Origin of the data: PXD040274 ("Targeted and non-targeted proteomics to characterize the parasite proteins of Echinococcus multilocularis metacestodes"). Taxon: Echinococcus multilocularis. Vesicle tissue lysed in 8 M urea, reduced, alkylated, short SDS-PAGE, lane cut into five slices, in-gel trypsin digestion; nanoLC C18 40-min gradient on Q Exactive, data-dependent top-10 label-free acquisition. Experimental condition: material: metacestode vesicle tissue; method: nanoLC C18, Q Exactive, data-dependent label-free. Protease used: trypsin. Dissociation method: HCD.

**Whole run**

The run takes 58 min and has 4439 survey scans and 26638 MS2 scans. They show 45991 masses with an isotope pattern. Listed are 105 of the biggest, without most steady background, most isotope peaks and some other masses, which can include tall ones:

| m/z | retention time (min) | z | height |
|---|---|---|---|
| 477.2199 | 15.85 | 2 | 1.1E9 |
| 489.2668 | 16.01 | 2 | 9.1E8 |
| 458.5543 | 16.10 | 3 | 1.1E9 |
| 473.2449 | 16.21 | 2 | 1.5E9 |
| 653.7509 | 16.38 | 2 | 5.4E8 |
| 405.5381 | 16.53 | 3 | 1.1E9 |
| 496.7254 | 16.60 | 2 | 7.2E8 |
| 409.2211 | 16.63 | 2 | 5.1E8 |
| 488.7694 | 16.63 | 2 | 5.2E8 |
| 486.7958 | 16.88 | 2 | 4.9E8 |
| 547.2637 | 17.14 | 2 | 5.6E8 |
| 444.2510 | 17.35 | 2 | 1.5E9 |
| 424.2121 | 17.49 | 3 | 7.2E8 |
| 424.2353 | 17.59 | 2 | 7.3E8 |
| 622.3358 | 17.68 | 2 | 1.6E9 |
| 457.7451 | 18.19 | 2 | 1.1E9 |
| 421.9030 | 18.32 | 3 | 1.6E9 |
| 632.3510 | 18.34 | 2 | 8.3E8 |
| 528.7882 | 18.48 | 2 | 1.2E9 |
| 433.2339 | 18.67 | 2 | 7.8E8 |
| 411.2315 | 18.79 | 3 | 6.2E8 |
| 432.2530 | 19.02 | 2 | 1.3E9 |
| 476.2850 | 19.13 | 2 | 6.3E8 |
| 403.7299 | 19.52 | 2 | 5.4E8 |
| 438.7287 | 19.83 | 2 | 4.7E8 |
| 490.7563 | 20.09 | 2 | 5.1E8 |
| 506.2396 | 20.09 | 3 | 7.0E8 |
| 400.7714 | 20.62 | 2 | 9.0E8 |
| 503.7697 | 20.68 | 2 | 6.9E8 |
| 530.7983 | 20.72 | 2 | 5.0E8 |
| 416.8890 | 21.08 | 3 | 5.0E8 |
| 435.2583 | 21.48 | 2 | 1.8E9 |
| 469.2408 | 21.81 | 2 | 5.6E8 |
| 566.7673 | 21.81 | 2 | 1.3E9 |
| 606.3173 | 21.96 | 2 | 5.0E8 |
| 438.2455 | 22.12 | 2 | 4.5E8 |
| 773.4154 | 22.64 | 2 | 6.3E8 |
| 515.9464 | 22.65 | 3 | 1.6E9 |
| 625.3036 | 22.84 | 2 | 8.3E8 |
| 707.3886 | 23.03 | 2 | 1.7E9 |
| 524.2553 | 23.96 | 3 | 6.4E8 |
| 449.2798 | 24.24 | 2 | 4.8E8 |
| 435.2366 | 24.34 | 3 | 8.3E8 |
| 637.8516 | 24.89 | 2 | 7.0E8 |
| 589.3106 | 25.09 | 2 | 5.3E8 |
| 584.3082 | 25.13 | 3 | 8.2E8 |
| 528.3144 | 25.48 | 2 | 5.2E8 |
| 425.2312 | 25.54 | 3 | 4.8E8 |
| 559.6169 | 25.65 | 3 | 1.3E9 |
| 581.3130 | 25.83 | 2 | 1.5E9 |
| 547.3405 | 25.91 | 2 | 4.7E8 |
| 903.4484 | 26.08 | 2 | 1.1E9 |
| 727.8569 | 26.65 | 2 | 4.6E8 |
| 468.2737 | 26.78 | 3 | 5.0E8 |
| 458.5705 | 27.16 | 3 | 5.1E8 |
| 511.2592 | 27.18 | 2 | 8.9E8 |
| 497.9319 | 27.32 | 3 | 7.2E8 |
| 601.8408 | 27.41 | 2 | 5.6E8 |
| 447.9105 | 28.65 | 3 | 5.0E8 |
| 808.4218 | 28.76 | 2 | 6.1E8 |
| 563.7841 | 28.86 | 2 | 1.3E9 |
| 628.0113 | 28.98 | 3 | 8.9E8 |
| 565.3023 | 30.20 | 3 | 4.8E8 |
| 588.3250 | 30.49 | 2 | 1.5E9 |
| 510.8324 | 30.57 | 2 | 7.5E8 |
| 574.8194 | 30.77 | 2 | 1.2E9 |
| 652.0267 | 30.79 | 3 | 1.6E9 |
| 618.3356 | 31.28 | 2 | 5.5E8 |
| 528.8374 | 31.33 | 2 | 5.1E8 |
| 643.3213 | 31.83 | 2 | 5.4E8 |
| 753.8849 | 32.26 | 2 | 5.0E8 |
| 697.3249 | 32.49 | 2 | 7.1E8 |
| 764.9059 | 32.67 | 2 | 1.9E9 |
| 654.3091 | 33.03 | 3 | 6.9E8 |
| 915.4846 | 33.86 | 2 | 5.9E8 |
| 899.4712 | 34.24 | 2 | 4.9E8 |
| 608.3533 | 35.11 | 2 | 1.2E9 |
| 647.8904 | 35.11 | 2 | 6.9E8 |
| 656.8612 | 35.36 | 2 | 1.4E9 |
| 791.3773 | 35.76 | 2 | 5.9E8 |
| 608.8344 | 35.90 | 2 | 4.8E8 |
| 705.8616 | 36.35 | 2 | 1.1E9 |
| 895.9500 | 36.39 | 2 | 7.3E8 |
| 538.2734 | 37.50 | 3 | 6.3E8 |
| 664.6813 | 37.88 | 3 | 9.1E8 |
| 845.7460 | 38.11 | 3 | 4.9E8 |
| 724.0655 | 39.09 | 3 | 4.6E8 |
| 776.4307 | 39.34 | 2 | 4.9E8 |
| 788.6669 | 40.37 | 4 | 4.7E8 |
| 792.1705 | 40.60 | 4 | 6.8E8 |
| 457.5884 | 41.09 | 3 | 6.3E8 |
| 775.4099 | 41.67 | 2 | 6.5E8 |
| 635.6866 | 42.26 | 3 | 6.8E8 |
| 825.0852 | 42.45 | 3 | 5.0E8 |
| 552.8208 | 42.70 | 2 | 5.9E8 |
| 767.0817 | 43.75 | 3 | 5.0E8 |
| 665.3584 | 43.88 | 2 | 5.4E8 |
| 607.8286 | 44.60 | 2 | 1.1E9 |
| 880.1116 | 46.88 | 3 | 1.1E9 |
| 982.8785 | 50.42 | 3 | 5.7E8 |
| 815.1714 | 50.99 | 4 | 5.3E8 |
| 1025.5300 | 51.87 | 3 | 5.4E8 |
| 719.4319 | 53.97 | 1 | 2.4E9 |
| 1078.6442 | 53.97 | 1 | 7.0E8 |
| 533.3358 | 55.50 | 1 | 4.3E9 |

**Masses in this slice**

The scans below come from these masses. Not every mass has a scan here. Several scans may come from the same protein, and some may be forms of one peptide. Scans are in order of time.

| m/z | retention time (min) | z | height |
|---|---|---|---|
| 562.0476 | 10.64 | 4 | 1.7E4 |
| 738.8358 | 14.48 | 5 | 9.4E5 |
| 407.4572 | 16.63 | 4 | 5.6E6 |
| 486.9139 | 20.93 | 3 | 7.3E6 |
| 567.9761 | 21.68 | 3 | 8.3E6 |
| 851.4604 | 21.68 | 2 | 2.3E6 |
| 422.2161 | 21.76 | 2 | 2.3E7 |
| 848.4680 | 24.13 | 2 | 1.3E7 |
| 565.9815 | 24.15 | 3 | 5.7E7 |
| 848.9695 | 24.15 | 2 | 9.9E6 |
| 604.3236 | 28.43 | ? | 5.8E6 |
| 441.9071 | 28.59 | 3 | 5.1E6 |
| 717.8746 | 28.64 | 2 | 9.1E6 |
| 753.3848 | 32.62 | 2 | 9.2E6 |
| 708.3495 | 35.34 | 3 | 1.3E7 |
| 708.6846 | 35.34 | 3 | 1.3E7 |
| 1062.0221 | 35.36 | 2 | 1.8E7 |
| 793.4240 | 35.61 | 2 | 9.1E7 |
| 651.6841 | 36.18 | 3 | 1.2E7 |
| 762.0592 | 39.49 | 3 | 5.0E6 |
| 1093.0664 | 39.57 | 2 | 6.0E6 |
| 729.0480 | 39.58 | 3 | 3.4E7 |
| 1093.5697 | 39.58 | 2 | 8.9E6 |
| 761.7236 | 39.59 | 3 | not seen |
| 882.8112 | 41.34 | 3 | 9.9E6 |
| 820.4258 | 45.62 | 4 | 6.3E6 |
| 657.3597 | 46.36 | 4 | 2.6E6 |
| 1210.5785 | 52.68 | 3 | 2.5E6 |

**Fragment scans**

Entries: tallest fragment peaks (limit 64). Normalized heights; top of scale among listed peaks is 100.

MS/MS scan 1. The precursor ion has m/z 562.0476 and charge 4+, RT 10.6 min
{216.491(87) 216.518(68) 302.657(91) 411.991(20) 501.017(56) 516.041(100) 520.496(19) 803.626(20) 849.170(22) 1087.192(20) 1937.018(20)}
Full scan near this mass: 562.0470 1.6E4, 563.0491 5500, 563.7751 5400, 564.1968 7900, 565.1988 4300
Annotated peaks:
y5++: 302.657
Top hit: WSSVLSPLRSQTAEVERSGR (40%)
Source protein: Transmembrane protein 131 (EmuJ_000916800, A0A068YAI9), if the peptide is right

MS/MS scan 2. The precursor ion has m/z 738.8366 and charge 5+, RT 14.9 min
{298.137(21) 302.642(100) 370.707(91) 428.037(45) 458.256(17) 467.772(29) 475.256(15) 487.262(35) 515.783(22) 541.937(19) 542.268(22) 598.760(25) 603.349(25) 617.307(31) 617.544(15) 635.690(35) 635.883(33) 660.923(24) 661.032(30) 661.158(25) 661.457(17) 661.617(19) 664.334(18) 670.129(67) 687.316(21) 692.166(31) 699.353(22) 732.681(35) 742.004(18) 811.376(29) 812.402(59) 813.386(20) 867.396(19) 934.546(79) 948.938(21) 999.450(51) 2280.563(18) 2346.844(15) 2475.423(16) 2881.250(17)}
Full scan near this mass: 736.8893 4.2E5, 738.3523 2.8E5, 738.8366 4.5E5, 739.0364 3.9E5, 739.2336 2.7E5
Annotated peaks: no ion series assigned
Top hit: unknown

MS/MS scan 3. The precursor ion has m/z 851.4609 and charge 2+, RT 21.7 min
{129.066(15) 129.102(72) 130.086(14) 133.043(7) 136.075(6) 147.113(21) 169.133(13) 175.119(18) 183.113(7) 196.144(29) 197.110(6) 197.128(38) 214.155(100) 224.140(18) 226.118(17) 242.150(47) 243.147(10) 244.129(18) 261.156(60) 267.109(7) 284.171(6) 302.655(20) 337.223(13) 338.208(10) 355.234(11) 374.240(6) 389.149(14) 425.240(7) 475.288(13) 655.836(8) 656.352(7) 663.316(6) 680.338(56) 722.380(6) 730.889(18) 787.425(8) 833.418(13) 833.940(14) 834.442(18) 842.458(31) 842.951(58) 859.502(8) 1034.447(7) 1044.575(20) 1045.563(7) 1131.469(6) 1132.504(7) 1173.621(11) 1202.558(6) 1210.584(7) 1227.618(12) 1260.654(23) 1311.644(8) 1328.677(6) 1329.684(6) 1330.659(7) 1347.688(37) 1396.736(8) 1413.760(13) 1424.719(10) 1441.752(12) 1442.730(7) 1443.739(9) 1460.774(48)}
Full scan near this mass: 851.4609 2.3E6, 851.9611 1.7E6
Annotated peaks:
a2: 214.155
y1-H2O: 129.102
y2: 261.156
parent-NH3++: 842.951
y13: 1460.774
b2: 242.150
y12: 1347.688
parent-H2O++: 842.458
y11: 1260.654
y1: 147.113
y9: 1044.575
b2-H2O: 224.140
y13++: 730.889
y2-NH3: 244.129
y1-NH3: 130.086
a13: 1413.760
y4: 475.288
b3-H2O: 337.223
b11: 1227.618
b13: 1441.752
b3: 355.234
y10: 1173.621
y2-H2O: 243.147
b3-NH3: 338.208
y13-NH3: 1443.739
b12-NH3: 1311.644
y14++: 787.425
b12-H2O++: 655.836
y7: 859.502
y12-NH3: 1330.659
b4-NH3: 425.240
y3: 374.240
y12-H2O: 1329.684
b12: 1328.677
y13-NH3++: 722.380
Top hit: QILSSEGQRVETINK (99%)
Source protein: Stomatin protein 2 (EmuJ_000951400, A0A068YHZ2)

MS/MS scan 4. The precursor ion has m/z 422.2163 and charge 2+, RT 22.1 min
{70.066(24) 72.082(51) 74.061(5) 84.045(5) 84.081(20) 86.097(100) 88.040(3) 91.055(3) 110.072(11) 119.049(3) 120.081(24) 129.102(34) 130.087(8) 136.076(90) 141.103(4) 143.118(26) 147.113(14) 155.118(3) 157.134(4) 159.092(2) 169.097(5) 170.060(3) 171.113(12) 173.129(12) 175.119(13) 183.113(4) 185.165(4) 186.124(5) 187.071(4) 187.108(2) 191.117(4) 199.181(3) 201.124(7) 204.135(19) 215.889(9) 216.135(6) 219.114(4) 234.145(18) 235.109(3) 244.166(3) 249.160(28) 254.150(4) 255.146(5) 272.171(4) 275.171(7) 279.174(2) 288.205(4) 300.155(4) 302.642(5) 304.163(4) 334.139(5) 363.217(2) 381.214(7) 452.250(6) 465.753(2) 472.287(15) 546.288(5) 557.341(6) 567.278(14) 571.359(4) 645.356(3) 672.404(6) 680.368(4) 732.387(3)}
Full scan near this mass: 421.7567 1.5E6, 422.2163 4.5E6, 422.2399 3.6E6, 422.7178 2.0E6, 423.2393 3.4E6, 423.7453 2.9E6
Annotated peaks:
imm. L/I: 86.097
imm. Y: 136.076
y1-H2O: 129.102
a2: 249.160
imm. F: 120.081
imm. K-NH3: 84.081
y2: 234.145
y1: 147.113
y5: 567.278
y1-NH3: 130.087
y3: 381.214
y2-H2O: 216.135
y4: 452.250
int(DAF): 334.139
int(DA): 187.071
int(AF-CO): 191.117
int(AF): 219.114
y6: 680.368
int(IDA): 300.155
imm. D: 88.040
int(FS): 235.109
Top hit: YIDAFSK (99%)
Source protein: Stomatin protein 2 (EmuJ_000951400, A0A068YHZ2)

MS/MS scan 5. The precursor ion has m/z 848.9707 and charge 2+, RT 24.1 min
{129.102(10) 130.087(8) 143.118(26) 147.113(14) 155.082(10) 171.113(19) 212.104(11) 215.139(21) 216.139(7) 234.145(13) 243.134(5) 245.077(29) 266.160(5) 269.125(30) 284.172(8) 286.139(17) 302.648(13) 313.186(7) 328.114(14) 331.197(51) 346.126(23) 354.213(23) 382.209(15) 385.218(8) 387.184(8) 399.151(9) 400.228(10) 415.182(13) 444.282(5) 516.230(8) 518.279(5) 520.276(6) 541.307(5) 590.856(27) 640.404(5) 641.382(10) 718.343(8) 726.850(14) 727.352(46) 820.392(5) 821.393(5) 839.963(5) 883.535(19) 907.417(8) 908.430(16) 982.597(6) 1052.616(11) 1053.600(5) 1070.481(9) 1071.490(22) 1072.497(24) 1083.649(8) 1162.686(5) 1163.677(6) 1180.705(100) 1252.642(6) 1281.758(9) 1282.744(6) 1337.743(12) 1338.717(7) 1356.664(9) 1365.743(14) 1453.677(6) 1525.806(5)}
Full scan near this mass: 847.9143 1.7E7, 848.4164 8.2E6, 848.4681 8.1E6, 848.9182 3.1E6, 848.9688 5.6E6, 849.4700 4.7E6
Annotated peaks:
y11: 1180.705
y3: 331.197
int(DE): 245.077
y11++: 590.856
a2: 143.118
int(DET): 346.126
y8: 883.535
b2: 171.113
b3: 286.139
b13: 1365.743
y1: 147.113
int(DET-H2O): 328.114
b4: 415.182
y2: 234.145
a13: 1337.743
y1-H2O: 129.102
y12++: 641.382
y12: 1281.758
y1-NH3: 130.087
b5: 516.230
y10: 1083.649
y3-H2O: 313.186
y9: 982.597
b12: 1252.642
y11-NH3: 1163.677
y4: 444.282
y11-H2O: 1162.686
int(PTVSR): 541.307
y6: 640.404
parent-NH3++: 839.963
Top hit: AVDETPTVSRPVLPSK picked at isotope +1 (99%)
Source protein: Stomatin protein 2 (EmuJ_000951400, A0A068YHZ2)

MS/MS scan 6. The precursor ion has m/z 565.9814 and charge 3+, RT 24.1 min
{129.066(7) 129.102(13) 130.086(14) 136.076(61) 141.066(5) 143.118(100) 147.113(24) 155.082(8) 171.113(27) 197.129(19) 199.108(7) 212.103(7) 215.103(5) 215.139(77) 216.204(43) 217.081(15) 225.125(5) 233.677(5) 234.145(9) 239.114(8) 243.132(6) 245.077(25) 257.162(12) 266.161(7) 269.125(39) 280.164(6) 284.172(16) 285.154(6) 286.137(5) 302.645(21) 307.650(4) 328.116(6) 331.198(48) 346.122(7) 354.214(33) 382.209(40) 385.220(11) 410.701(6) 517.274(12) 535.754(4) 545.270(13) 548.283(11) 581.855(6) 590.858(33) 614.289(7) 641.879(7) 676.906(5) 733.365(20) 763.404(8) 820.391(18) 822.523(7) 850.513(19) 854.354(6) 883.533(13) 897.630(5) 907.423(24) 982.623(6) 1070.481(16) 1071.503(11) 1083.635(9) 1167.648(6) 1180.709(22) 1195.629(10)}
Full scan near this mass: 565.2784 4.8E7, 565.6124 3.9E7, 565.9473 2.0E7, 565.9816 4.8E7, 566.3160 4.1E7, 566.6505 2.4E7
Annotated peaks:
a2: 143.118
y3: 331.198
y11++: 590.858
b2: 171.113
y1: 147.113
y11: 1180.709
y1-NH3: 130.086
y8: 883.533
y1-H2O: 129.102
y10: 1083.635
y2: 234.145
y14++: 763.404
int(DET): 346.122
y9: 982.623
y11-H2O++: 581.855
int(DET-H2O): 328.116
b3: 286.137
Top hit: AVDETPTVSRPVLPSK (99%)
Source protein: Stomatin protein 2 (EmuJ_000951400, A0A068YHZ2)
Probably mixed in: ELPGGGIYSSGQYTHK (3+, m/z 565.28): b2 243.132, y2 284.172, y3 385.220, y4 548.283, y6 733.365, y7 820.391, y8 907.423

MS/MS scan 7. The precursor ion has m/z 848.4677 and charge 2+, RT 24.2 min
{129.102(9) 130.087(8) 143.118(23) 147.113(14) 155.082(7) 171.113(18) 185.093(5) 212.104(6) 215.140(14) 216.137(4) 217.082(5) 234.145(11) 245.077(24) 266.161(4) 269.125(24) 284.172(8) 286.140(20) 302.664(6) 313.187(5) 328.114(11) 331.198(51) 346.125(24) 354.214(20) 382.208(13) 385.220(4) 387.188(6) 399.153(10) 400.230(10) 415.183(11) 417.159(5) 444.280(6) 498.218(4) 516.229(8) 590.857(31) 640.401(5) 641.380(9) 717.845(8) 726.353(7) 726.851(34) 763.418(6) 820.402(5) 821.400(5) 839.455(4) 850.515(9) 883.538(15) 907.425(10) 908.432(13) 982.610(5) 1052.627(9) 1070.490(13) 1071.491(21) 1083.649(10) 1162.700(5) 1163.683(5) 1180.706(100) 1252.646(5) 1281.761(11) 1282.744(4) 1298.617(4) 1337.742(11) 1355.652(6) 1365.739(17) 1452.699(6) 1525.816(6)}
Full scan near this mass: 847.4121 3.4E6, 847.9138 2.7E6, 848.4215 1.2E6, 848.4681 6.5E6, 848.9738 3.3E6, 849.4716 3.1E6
Same neutral mass as scan 6, at another charge and at about the same time. The peaks in common include that scan's y2, y3, y8, y9, y10, y11, y11++ and y14++.
Annotated peaks:
y11: 1180.706
y3: 331.198
y11++: 590.857
int(DE): 245.077
int(DET): 346.125
a2: 143.118
b3: 286.140
b2: 171.113
b13: 1365.739
y8: 883.538
y1: 147.113
int(DET-H2O): 328.114
y12: 1281.761
a13: 1337.742
y2: 234.145
b4: 415.183
y10: 1083.649
y1-H2O: 129.102
y12++: 641.380
b5: 516.229
y1-NH3: 130.087
y14: 1525.816
y4: 444.280
y14++: 763.418
a4: 387.188
y11-H2O: 1162.700
int(PS): 185.093
y9: 982.610
y3-H2O: 313.187
y11-NH3: 1163.683
y6: 640.401
int(DE-CO): 217.082
b12: 1252.646
parent-H2O++: 839.455
b5-H2O: 498.218
y2-H2O: 216.137
Top hit: AVDETPTVSRPVLPSK (99%)
Source protein: Stomatin protein 2 (EmuJ_000951400, A0A068YHZ2)

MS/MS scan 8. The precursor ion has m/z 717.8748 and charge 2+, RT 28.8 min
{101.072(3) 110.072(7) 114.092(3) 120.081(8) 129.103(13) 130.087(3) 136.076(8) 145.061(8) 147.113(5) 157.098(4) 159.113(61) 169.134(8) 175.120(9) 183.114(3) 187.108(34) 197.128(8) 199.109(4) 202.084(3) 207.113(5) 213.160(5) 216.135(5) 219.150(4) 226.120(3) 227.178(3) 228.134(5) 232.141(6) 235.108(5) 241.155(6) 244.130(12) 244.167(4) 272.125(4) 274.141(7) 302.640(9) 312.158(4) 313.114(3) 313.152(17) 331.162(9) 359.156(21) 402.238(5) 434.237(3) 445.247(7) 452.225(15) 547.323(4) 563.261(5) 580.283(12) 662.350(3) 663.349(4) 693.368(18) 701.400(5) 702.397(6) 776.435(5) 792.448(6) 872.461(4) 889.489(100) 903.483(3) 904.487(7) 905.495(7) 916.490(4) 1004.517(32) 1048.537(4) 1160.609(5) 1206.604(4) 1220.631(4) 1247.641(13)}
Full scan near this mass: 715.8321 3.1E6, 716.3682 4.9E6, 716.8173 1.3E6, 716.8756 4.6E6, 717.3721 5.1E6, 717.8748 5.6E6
Annotated peaks:
y8: 889.489
a2: 159.113
b2: 187.108
y9: 1004.517
int(SGVD): 359.156
y6: 693.368
b4-H2O: 313.152
y4: 452.225
y12: 1247.641
int(GV-CO): 129.103
y5: 580.283
int(VSG): 244.130
y1: 175.120
b4: 331.162
imm. Y: 136.076
int(PV-CO): 169.134
int(PV): 197.128
int(SG): 145.061
y8++: 445.247
b3: 274.141
y2: 232.141
y11: 1160.609
int(VL): 213.160
y5-NH3: 563.261
int(VDP): 312.158
y8-NH3: 872.461
int(GVD): 272.125
int(GV): 157.098
imm. Q: 101.072
int(VSG-H2O): 226.120
Top hit: SVSGVDPVLQGYGR picked at isotope +1 (99%)
Source protein: Proteasome inhibitor (EmuJ_000966000, A0A068YIE2)

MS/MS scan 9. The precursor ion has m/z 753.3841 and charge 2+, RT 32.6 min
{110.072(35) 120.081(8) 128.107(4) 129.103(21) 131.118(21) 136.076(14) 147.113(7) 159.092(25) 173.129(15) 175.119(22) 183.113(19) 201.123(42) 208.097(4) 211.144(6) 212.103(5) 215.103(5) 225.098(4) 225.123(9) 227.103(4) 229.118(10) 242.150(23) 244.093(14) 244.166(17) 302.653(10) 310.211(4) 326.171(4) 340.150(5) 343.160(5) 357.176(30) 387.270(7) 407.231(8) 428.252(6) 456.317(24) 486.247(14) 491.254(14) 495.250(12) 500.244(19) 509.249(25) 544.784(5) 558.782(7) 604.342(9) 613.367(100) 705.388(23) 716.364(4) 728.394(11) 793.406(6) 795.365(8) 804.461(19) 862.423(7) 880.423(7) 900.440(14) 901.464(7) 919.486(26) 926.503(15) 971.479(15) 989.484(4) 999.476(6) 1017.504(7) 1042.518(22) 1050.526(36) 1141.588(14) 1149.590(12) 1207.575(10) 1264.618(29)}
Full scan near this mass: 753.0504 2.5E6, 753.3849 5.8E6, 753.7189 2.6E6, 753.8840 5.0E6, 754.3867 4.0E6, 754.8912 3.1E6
Annotated peaks:
y10: 1050.526
b3: 357.176
y12: 1264.618
y9: 919.486
b2: 242.150
y7: 705.388
y1: 175.119
y8: 804.461
y5: 491.254
y11: 1149.590
b2-NH3: 225.123
y6: 604.342
y9-H2O: 901.464
b3-NH3: 340.150
int(QDV): 343.160
Top hit: LQDVMDVTLGTSAR (99%)
Source protein: Proteasome inhibitor (EmuJ_000966000, A0A068YIE2)

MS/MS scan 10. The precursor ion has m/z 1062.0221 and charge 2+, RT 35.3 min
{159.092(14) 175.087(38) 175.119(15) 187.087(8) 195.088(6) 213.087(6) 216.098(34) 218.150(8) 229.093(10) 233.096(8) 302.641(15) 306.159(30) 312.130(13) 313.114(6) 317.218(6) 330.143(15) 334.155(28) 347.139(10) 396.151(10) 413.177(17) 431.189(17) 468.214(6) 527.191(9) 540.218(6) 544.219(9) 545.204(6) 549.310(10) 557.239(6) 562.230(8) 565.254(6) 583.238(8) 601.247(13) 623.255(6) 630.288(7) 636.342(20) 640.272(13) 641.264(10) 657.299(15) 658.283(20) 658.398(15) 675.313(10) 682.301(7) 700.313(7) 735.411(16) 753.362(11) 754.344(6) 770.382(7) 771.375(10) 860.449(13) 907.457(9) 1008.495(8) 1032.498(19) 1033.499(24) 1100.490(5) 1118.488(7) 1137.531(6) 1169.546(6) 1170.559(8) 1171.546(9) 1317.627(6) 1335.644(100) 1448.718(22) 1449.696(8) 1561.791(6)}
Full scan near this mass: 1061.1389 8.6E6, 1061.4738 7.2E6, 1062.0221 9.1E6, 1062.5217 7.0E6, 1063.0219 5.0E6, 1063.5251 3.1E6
Annotated peaks:
y13: 1335.644
b2: 216.098
y14: 1448.718
b6-NH3: 658.283
y6: 636.342
b4: 431.189
b4-H2O: 413.177
y7: 735.411
b6-H2O: 657.299
b3: 330.143
int(PTETGD): 601.247
b3-H2O: 312.130
y5: 549.310
int(NTM): 347.139
b6: 675.313
int(NN): 229.093
b7-NH3: 771.375
b5-H2O: 544.219
y9: 907.457
b5: 562.230
y10: 1008.495
int(TM): 233.096
y2: 218.150
b7-H2O: 770.382
b3-NH3: 313.114
y15: 1561.791
y3: 317.218
y13-H2O: 1317.627
b5-NH3: 545.204
y11: 1137.531
Top hit: TNNTMLLPTETGDVSTMVAK (99%)
Source protein: Stomatin protein 2 (EmuJ_000951400, A0A068YHZ2)

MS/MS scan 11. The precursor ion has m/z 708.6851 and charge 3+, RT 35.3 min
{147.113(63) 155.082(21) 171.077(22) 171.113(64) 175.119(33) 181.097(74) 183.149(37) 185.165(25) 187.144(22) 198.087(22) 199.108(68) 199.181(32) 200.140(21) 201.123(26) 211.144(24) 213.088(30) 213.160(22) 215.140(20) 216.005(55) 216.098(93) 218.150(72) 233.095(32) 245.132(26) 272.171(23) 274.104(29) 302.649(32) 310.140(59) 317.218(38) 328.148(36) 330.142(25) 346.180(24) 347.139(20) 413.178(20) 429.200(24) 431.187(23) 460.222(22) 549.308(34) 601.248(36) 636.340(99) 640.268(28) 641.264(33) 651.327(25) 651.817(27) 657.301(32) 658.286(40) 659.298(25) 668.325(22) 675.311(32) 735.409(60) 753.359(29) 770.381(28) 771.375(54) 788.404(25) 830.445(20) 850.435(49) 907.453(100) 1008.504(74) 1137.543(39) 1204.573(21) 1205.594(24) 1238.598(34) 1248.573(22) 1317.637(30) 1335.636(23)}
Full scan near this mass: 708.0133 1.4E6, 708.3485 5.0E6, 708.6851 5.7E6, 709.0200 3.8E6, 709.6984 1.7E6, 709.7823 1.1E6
Annotated peaks:
y9: 907.453
y6: 636.340
b2: 216.098
y10: 1008.504
int(PT-H2O): 181.097
y2: 218.150
int(PT): 199.108
int(VA): 171.113
y1: 147.113
y7: 735.409
int(PTE-H2O): 310.140
b7-NH3: 771.375
y8: 850.435
b6-NH3: 658.286
y11: 1137.543
y3: 317.218
int(LP-CO): 183.149
int(PTETGD): 601.248
int(PTE): 328.148
y12: 1238.598
y5: 549.308
b6-H2O: 657.301
int(TM): 233.095
b6: 675.311
y13-H2O: 1317.637
int(TGD): 274.104
b7-H2O: 770.381
int(ML): 245.132
y2-NH3: 201.123
b3: 330.142
b7: 788.404
int(PTET): 429.200
int(TML): 346.180
int(LP): 211.144
y13: 1335.636
b4: 431.187
int(NTML): 460.222
b2-H2O: 198.087
y13++: 668.325
y2-H2O: 200.140
int(NTM): 347.139
b4-H2O: 413.178
Top hit: TNNTMLLPTETGDVSTMVAK picked at isotope +1 (99%)
Source protein: Stomatin protein 2 (EmuJ_000951400, A0A068YHZ2)

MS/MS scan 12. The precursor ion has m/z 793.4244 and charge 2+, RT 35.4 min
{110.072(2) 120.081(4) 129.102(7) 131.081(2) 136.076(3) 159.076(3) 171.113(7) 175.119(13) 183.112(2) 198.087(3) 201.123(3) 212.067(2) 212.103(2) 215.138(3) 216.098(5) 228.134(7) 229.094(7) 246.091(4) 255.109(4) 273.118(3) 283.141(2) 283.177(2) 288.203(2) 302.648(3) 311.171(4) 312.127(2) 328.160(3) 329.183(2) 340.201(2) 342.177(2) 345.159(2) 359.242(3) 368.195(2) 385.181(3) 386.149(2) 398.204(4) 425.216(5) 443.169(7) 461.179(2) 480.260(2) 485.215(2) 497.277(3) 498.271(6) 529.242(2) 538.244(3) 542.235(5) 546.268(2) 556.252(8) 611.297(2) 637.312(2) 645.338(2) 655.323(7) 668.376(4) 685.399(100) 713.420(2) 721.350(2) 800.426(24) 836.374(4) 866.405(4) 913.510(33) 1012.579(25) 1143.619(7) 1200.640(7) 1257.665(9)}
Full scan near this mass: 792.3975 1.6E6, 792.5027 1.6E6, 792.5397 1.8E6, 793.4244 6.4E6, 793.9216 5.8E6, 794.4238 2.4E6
Annotated peaks:
y6: 685.399
y8: 913.510
y9: 1012.579
y7: 800.426
y1: 175.119
y12: 1257.665
b7-H2O: 556.252
y11: 1200.640
b2: 171.113
b8-H2O: 655.323
y10: 1143.619
b3: 228.134
int(GGT): 216.098
b6-H2O: 425.216
int(PTQA): 398.204
b4-H2O: 311.171
y6-NH3: 668.376
int(GGM): 246.091
y3: 359.242
int(GGT-H2O): 198.087
int(GT): 159.076
int(GGTG): 273.118
y2: 288.203
int(GGMV): 345.159
int(GT-CO): 131.081
b5-H2O: 368.195
b4: 329.183
Top hit: LGGTGGMVIDPTQALR (99%)
Source protein: Proteasome inhibitor (EmuJ_000966000, A0A068YIE2)

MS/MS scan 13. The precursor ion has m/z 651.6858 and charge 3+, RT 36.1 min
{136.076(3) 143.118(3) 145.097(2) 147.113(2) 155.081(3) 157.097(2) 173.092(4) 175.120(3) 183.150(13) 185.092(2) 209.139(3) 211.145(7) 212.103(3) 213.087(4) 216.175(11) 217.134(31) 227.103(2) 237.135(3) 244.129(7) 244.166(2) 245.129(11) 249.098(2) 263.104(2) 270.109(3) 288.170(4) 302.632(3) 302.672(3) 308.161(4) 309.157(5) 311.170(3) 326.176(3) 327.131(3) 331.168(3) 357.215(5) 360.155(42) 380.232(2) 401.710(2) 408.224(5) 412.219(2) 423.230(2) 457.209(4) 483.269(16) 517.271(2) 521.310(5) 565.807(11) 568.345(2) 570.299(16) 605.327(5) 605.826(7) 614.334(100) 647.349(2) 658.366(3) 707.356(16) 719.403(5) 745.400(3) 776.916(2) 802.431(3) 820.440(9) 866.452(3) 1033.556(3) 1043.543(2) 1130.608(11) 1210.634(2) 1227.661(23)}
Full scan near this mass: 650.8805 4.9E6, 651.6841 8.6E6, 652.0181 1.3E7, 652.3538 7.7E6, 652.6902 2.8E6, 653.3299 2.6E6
Annotated peaks:
y11++: 614.334
int(PFD): 360.155
int(PF-CO): 217.134
y11: 1227.661
y6: 707.356
y5: 570.299
y4: 483.269
int(PL-CO): 183.150
y10++: 565.807
y10: 1130.608
int(PF): 245.129
y7: 820.440
y11-NH3++: 605.826
int(PL): 211.145
y11-H2O++: 605.327
int(PPNV): 408.224
int(PPNVL): 521.310
y13++: 719.403
int(PPN): 309.157
int(DP): 213.087
int(PFDP): 457.209
y1: 175.120
y7-H2O: 802.431
int(PPNVLH): 658.366
int(PNV): 311.170
y9: 1033.556
int(PN): 212.103
b2: 157.097
y14++: 776.916
int(FD): 263.104
y11-NH3: 1210.634
int(SP): 185.092
Top hit: GVPFDPLPPNVLHSPPNR (99%)
Source protein: Proteasome inhibitor (EmuJ_000966000, A0A068YIE2)

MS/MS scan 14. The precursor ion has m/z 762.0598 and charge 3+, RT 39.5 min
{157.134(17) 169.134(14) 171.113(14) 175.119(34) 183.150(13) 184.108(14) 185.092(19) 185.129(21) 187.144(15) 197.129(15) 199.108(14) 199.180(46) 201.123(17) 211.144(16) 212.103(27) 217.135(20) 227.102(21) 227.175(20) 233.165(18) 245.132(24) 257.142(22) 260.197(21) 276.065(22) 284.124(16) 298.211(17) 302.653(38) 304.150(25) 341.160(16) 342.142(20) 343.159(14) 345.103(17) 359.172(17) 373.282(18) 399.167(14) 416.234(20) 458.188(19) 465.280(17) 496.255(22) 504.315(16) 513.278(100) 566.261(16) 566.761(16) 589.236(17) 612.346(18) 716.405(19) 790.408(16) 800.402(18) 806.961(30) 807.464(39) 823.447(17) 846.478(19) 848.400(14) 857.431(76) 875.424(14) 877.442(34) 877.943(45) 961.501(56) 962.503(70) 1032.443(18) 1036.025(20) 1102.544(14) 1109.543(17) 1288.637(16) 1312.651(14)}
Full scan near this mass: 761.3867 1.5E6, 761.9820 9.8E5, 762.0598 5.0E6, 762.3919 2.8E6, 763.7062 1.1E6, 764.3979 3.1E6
Annotated peaks:
y5: 513.278
y9: 857.431
y20++: 962.503
y18++ M+1: 877.943
y18++: 877.442
y1: 175.119
b2: 212.103
y5++: 257.142
y5-NH3: 496.255
b3-NH3: 342.142
y21++: 1036.025
y8: 800.402
y6: 612.346
b3: 359.172
b3-H2O: 341.160
y14: 1288.637
a2: 184.108
b13: 1312.651
b4-NH3: 399.167
Top hit: NPFGLPRPDGFGGIGGMVPPGSR picked at isotope +2 (90%)
Source protein: Proteasome inhibitor (EmuJ_000966000, A0A068YIE2)

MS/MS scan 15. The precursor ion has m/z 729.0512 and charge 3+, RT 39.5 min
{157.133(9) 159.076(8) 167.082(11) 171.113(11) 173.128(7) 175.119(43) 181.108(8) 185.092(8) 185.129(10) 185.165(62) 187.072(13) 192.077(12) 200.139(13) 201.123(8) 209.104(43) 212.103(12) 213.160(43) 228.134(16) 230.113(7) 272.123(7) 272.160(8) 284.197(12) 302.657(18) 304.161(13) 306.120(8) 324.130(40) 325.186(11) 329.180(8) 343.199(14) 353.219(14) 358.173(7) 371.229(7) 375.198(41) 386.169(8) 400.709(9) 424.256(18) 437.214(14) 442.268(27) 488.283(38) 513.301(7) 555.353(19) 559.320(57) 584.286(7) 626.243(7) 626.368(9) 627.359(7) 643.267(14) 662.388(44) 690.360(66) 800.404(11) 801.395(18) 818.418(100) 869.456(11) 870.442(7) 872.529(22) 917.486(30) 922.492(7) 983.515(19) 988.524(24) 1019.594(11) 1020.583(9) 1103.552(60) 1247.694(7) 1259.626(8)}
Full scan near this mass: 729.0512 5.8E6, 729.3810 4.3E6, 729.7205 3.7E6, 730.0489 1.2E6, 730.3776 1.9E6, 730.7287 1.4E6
Annotated peaks:
y7: 818.418
y6: 690.360
a2: 185.165
y10: 1103.552
y5: 559.320
b2: 213.160
y1: 175.119
y3: 375.198
y4: 488.283
y8: 917.486
b5: 442.268
y9: 988.524
b11: 983.515
b6: 555.353
b5-H2O: 424.256
y7-NH3: 801.395
int(VQ): 228.134
int(IASA): 343.199
b4-H2O: 353.219
int(GE): 187.072
y2: 304.161
int(VQ-CO): 200.139
b3: 284.197
int(ASA-H2O): 212.103
y7-H2O: 800.404
int(AV): 171.113
int(IA): 185.129
y7-H2O++: 400.709
int(IA-CO): 157.133
int(AS): 159.076
int(NGVD): 386.169
int(IAS): 272.160
b4: 371.229
y3-NH3: 358.173
int(GVD): 272.123
int(ASA): 230.113
Top hit: VIASAIAGENGVDAVQMAIAER (99%)
Source protein: Stomatin protein 2 (EmuJ_000951400, A0A068YHZ2)

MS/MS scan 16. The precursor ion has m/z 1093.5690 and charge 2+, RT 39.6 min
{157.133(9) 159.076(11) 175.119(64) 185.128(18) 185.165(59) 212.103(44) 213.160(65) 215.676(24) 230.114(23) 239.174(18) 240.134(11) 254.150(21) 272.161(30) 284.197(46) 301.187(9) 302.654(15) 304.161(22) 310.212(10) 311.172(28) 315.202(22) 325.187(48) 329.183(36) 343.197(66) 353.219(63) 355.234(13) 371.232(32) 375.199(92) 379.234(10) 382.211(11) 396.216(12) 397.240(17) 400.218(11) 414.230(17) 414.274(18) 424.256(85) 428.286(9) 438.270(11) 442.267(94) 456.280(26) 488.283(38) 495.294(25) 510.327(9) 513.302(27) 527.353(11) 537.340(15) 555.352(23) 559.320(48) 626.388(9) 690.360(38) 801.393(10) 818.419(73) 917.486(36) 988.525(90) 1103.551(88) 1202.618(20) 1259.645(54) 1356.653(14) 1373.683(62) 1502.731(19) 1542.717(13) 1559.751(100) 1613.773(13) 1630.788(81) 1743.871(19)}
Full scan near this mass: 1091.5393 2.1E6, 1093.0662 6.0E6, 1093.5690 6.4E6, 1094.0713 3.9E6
Annotated peaks:
y15: 1559.751
b5: 442.267
y3: 375.199
y9: 988.525
y10: 1103.551
b5-H2O: 424.256
y16: 1630.788
y7: 818.419
int(IASA): 343.197
b2: 213.160
y1: 175.119
b4-H2O: 353.219
y13: 1373.683
a2: 185.165
y12: 1259.645
y5: 559.320
b3: 284.197
int(ASA-H2O): 212.103
y6: 690.360
y4: 488.283
y8: 917.486
b4: 371.232
int(IAS): 272.161
int(ASA): 230.114
b6: 555.352
y2: 304.161
int(IAS-H2O): 254.150
y11: 1202.618
y17: 1743.871
y14: 1502.731
int(IA): 185.128
a5: 414.274
b6-H2O: 537.340
y13-NH3: 1356.653
y16-NH3: 1613.773
y15-NH3: 1542.717
a6: 527.353
int(AS): 159.076
y7-NH3: 801.393
int(IA-CO): 157.133
b7: 626.388
Top hit: VIASAIAGENGVDAVQMAIAER picked at isotope +1 (99%)
Source protein: Stomatin protein 2 (EmuJ_000951400, A0A068YHZ2)

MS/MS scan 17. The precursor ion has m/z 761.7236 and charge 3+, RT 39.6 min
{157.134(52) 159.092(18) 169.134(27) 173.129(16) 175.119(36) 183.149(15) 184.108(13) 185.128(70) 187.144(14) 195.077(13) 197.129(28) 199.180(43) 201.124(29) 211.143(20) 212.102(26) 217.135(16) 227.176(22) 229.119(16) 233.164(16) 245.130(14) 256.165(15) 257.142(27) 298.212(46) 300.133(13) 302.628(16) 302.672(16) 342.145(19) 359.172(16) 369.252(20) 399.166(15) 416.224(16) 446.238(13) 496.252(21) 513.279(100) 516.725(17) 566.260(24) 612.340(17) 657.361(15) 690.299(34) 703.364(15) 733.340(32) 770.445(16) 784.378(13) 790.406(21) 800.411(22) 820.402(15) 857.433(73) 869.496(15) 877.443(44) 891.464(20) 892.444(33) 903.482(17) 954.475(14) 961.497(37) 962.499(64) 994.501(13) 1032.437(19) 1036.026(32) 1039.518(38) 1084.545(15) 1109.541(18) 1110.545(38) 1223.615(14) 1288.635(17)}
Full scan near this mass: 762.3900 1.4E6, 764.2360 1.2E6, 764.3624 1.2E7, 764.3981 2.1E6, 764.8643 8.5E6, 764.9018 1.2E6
Annotated peaks:
y5: 513.279
y9: 857.433
y20++: 962.499
y18++: 877.443
y1: 175.119
y21++: 1036.026
y5++: 257.142
b2: 212.102
y8: 800.411
y5-NH3: 496.252
b3-NH3: 342.145
y14: 1288.635
y6: 612.340
y4: 416.224
b3: 359.172
y17-NH3++: 820.402
y12: 1084.545
b4-NH3: 399.166
a2: 184.108
b2-NH3: 195.077
b9: 994.501
Top hit: NPFGLPRPDGFGGIGGMVPPGSR picked at isotope +1 (99%)
Source protein: Proteasome inhibitor (EmuJ_000966000, A0A068YIE2)

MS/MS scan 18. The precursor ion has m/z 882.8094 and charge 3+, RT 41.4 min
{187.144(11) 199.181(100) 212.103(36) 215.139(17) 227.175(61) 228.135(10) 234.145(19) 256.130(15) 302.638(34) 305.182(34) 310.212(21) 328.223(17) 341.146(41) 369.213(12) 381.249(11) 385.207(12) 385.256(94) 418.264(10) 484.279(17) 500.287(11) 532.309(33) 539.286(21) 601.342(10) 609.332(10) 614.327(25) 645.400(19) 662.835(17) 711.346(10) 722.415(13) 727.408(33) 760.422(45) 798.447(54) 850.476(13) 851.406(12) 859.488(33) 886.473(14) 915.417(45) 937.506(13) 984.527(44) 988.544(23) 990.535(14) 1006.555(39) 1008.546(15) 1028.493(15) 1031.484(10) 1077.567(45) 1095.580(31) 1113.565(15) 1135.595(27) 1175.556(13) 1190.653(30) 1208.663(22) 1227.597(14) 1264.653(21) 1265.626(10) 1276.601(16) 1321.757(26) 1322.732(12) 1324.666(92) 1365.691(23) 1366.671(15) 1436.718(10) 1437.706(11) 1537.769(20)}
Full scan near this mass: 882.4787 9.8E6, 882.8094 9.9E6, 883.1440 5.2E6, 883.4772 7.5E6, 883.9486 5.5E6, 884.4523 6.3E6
Annotated peaks:
a2: 199.181
y3: 385.256
y11: 1324.666
b2: 227.175
y7: 798.447
b11-H2O: 1077.567
y8: 984.527
int(PNE): 341.146
int(PN): 212.103
y6: 727.408
b11: 1095.580
b12-H2O: 1190.653
b13: 1321.757
y5: 614.327
b12: 1208.663
b11-H2O++: 539.286
y11++: 662.835
b10: 1008.546
y9: 1113.565
y10: 1227.597
b10-H2O: 990.535
b9: 937.506
b8: 850.476
b7: 722.415
y4: 500.287
int(LN): 228.135
b6: 609.332
int(PNEWAL): 711.346
Top hit: LLGTSHLQSASILPNEWALNDPIR picked at isotope +1 (98%)
Source protein: Proteasome inhibitor (EmuJ_000966000, A0A068YIE2)

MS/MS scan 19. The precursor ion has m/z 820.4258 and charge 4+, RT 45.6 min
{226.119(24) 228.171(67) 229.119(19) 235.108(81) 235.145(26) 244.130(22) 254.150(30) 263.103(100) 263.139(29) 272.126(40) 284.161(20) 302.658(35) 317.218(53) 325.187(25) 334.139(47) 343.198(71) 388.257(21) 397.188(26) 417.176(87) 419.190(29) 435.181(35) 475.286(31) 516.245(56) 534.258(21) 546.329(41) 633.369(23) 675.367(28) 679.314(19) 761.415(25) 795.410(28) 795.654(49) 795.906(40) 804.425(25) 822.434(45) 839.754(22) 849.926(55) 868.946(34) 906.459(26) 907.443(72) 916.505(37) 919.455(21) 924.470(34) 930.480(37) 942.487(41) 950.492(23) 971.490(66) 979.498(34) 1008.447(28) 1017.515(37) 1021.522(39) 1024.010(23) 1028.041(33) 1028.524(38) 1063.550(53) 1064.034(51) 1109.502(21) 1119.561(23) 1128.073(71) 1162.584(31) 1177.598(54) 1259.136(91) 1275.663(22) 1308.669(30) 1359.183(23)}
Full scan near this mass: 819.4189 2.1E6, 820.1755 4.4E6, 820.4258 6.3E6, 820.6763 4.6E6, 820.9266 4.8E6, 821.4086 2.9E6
Annotated peaks: no ion series assigned
Top hit: none found

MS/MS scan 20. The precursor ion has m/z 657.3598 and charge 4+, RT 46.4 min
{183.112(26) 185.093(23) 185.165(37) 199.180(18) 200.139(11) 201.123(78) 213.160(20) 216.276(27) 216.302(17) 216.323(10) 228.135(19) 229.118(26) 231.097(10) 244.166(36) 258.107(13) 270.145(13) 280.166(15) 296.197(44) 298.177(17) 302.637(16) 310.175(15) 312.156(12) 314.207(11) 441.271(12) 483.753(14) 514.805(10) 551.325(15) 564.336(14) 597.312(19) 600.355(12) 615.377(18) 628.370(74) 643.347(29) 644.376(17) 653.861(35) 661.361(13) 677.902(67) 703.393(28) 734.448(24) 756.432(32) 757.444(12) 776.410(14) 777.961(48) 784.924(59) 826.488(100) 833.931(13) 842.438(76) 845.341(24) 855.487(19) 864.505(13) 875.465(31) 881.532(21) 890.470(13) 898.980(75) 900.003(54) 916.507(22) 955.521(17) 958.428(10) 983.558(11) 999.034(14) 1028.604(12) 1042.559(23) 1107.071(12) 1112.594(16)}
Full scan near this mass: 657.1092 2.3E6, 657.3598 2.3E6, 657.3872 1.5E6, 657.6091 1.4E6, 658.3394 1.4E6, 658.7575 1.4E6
Annotated peaks:
b2: 201.123
y15++: 842.438
y14++: 784.924
b3-H2O: 296.197
y12++: 653.861
y13++: 703.393
b2-H2O: 183.112
y19++: 1042.559
y11++: 597.312
y17++: 955.521
y14-NH3++: 776.410
y18++: 999.034
y9++: 483.753
y15-NH3++: 833.931
y20++: 1107.071
b3: 314.207
Top hit: LSLVESSILDYVINLHGAQANGRR picked at isotope +1 (99%)
Source protein: Proteasome inhibitor (EmuJ_000966000, A0A068YIE2)

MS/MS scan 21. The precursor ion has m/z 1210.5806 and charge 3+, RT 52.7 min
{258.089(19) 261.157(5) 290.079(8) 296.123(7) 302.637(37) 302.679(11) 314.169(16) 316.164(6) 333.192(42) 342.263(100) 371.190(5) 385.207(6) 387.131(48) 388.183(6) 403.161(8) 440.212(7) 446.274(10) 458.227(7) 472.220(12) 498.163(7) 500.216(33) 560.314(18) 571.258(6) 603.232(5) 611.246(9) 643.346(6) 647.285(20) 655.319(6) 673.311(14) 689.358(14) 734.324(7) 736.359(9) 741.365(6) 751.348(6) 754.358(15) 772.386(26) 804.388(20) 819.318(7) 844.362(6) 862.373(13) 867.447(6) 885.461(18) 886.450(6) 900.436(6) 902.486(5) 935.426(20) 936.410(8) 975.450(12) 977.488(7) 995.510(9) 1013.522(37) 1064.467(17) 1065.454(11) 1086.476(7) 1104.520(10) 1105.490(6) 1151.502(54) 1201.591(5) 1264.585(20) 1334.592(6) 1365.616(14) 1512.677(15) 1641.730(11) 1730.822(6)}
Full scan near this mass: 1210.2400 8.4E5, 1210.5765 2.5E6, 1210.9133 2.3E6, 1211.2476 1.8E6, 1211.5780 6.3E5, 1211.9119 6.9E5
Annotated peaks:
y9: 1151.502
int(PC[Carbamidomethyl]E): 387.131
y2: 333.192
b11: 1013.522
int(PC[Carbamidomethyl]EI): 500.216
b9: 772.386
y7: 935.426
y10: 1264.585
int(PC[Carbamidomethyl]EIF): 647.285
y6: 804.388
int(PC[Carbamidomethyl]): 258.089
b10: 885.461
y4: 560.314
y8: 1064.467
b3: 314.169
y12: 1512.677
b9-H2O: 754.358
y5: 689.358
y11: 1365.616
b8: 673.311
y13: 1641.730
y3: 446.274
b11-H2O: 995.510
int(C[Carbamidomethyl]E): 290.079
int(C[Carbamidomethyl]EI): 403.161
b4: 385.207
b10-H2O: 867.447
y2-NH3: 316.164
int(IF): 261.157
int(QLE): 371.190
Top hit: LEAASSGGVLQPC[Carbamidomethyl]EIFSQLEFTLSEMDENLWK picked at isotope +1 (98%)
Source protein: Proteasome inhibitor (EmuJ_000966000, A0A068YIE2)

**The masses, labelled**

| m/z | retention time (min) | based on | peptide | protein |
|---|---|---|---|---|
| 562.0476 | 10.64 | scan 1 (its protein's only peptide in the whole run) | WSSVLSPLRSQTAEVERSGR (only a guess) | Transmembrane protein 131 (A0A068YAI9), if the peptide is right (rests on one peptide) |
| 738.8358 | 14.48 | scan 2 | unknown | - |
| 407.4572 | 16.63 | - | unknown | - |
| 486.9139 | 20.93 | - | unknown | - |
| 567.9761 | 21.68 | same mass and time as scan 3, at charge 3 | QILSSEGQRVETINK | Stomatin protein 2 (A0A068YHZ2) |
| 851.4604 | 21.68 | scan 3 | QILSSEGQRVETINK | Stomatin protein 2 (A0A068YHZ2) |
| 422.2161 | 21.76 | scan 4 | YIDAFSK | Stomatin protein 2 (A0A068YHZ2) |
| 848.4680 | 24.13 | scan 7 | AVDETPTVSRPVLPSK | Stomatin protein 2 (A0A068YHZ2) |
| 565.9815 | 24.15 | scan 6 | AVDETPTVSRPVLPSK | Stomatin protein 2 (A0A068YHZ2) |
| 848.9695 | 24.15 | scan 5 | AVDETPTVSRPVLPSK picked at isotope +1 | Stomatin protein 2 (A0A068YHZ2) |
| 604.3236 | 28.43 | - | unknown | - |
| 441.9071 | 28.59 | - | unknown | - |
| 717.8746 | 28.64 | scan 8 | SVSGVDPVLQGYGR picked at isotope +1 | Proteasome inhibitor (A0A068YIE2) |
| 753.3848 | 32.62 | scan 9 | LQDVMDVTLGTSAR | Proteasome inhibitor (A0A068YIE2) |
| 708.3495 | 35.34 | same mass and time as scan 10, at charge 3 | TNNTMLLPTETGDVSTMVAK | Stomatin protein 2 (A0A068YHZ2) |
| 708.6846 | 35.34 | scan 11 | TNNTMLLPTETGDVSTMVAK picked at isotope +1 | Stomatin protein 2 (A0A068YHZ2) |
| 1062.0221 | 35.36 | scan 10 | TNNTMLLPTETGDVSTMVAK | Stomatin protein 2 (A0A068YHZ2) |
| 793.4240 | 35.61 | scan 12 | LGGTGGMVIDPTQALR | Proteasome inhibitor (A0A068YIE2) |
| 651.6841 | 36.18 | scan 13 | GVPFDPLPPNVLHSPPNR | Proteasome inhibitor (A0A068YIE2) |
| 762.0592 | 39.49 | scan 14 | NPFGLPRPDGFGGIGGMVPPGSR picked at isotope +2 | Proteasome inhibitor (A0A068YIE2) |
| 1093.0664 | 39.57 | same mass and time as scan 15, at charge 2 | VIASAIAGENGVDAVQMAIAER | Stomatin protein 2 (A0A068YHZ2) |
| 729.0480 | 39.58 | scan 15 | VIASAIAGENGVDAVQMAIAER | Stomatin protein 2 (A0A068YHZ2) |
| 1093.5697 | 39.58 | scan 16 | VIASAIAGENGVDAVQMAIAER picked at isotope +1 | Stomatin protein 2 (A0A068YHZ2) |
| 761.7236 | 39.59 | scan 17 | NPFGLPRPDGFGGIGGMVPPGSR picked at isotope +1 | Proteasome inhibitor (A0A068YIE2) |
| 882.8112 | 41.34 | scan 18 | LLGTSHLQSASILPNEWALNDPIR picked at isotope +1 | Proteasome inhibitor (A0A068YIE2) |
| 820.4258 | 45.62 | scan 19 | unknown | - |
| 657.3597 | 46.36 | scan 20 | LSLVESSILDYVINLHGAQANGRR picked at isotope +1 | Proteasome inhibitor (A0A068YIE2) |
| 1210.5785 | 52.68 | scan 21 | LEAASSGGVLQPC[Carbamidomethyl]EIFSQLEFTLSEMDENLWK picked at isotope +1 | Proteasome inhibitor (A0A068YIE2) |

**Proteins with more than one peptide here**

- Scans 3, 4, 5, 6, 7, 10, 11, 15 and 16: 5 peptides of Stomatin protein 2 (EmuJ_000951400, A0A068YHZ2). These scans cover residues 218-232, 253-281, 285-304 and 317-332 of its 345 residues.
- Scans 8, 9, 12, 13, 14, 17, 18, 20 and 21: 8 peptides of Proteasome inhibitor (EmuJ_000966000, A0A068YIE2). These scans cover residues 10-33, 52-75, 80-93, 136-167, 180-211, 226-241 and 245-267 of its 306 residues.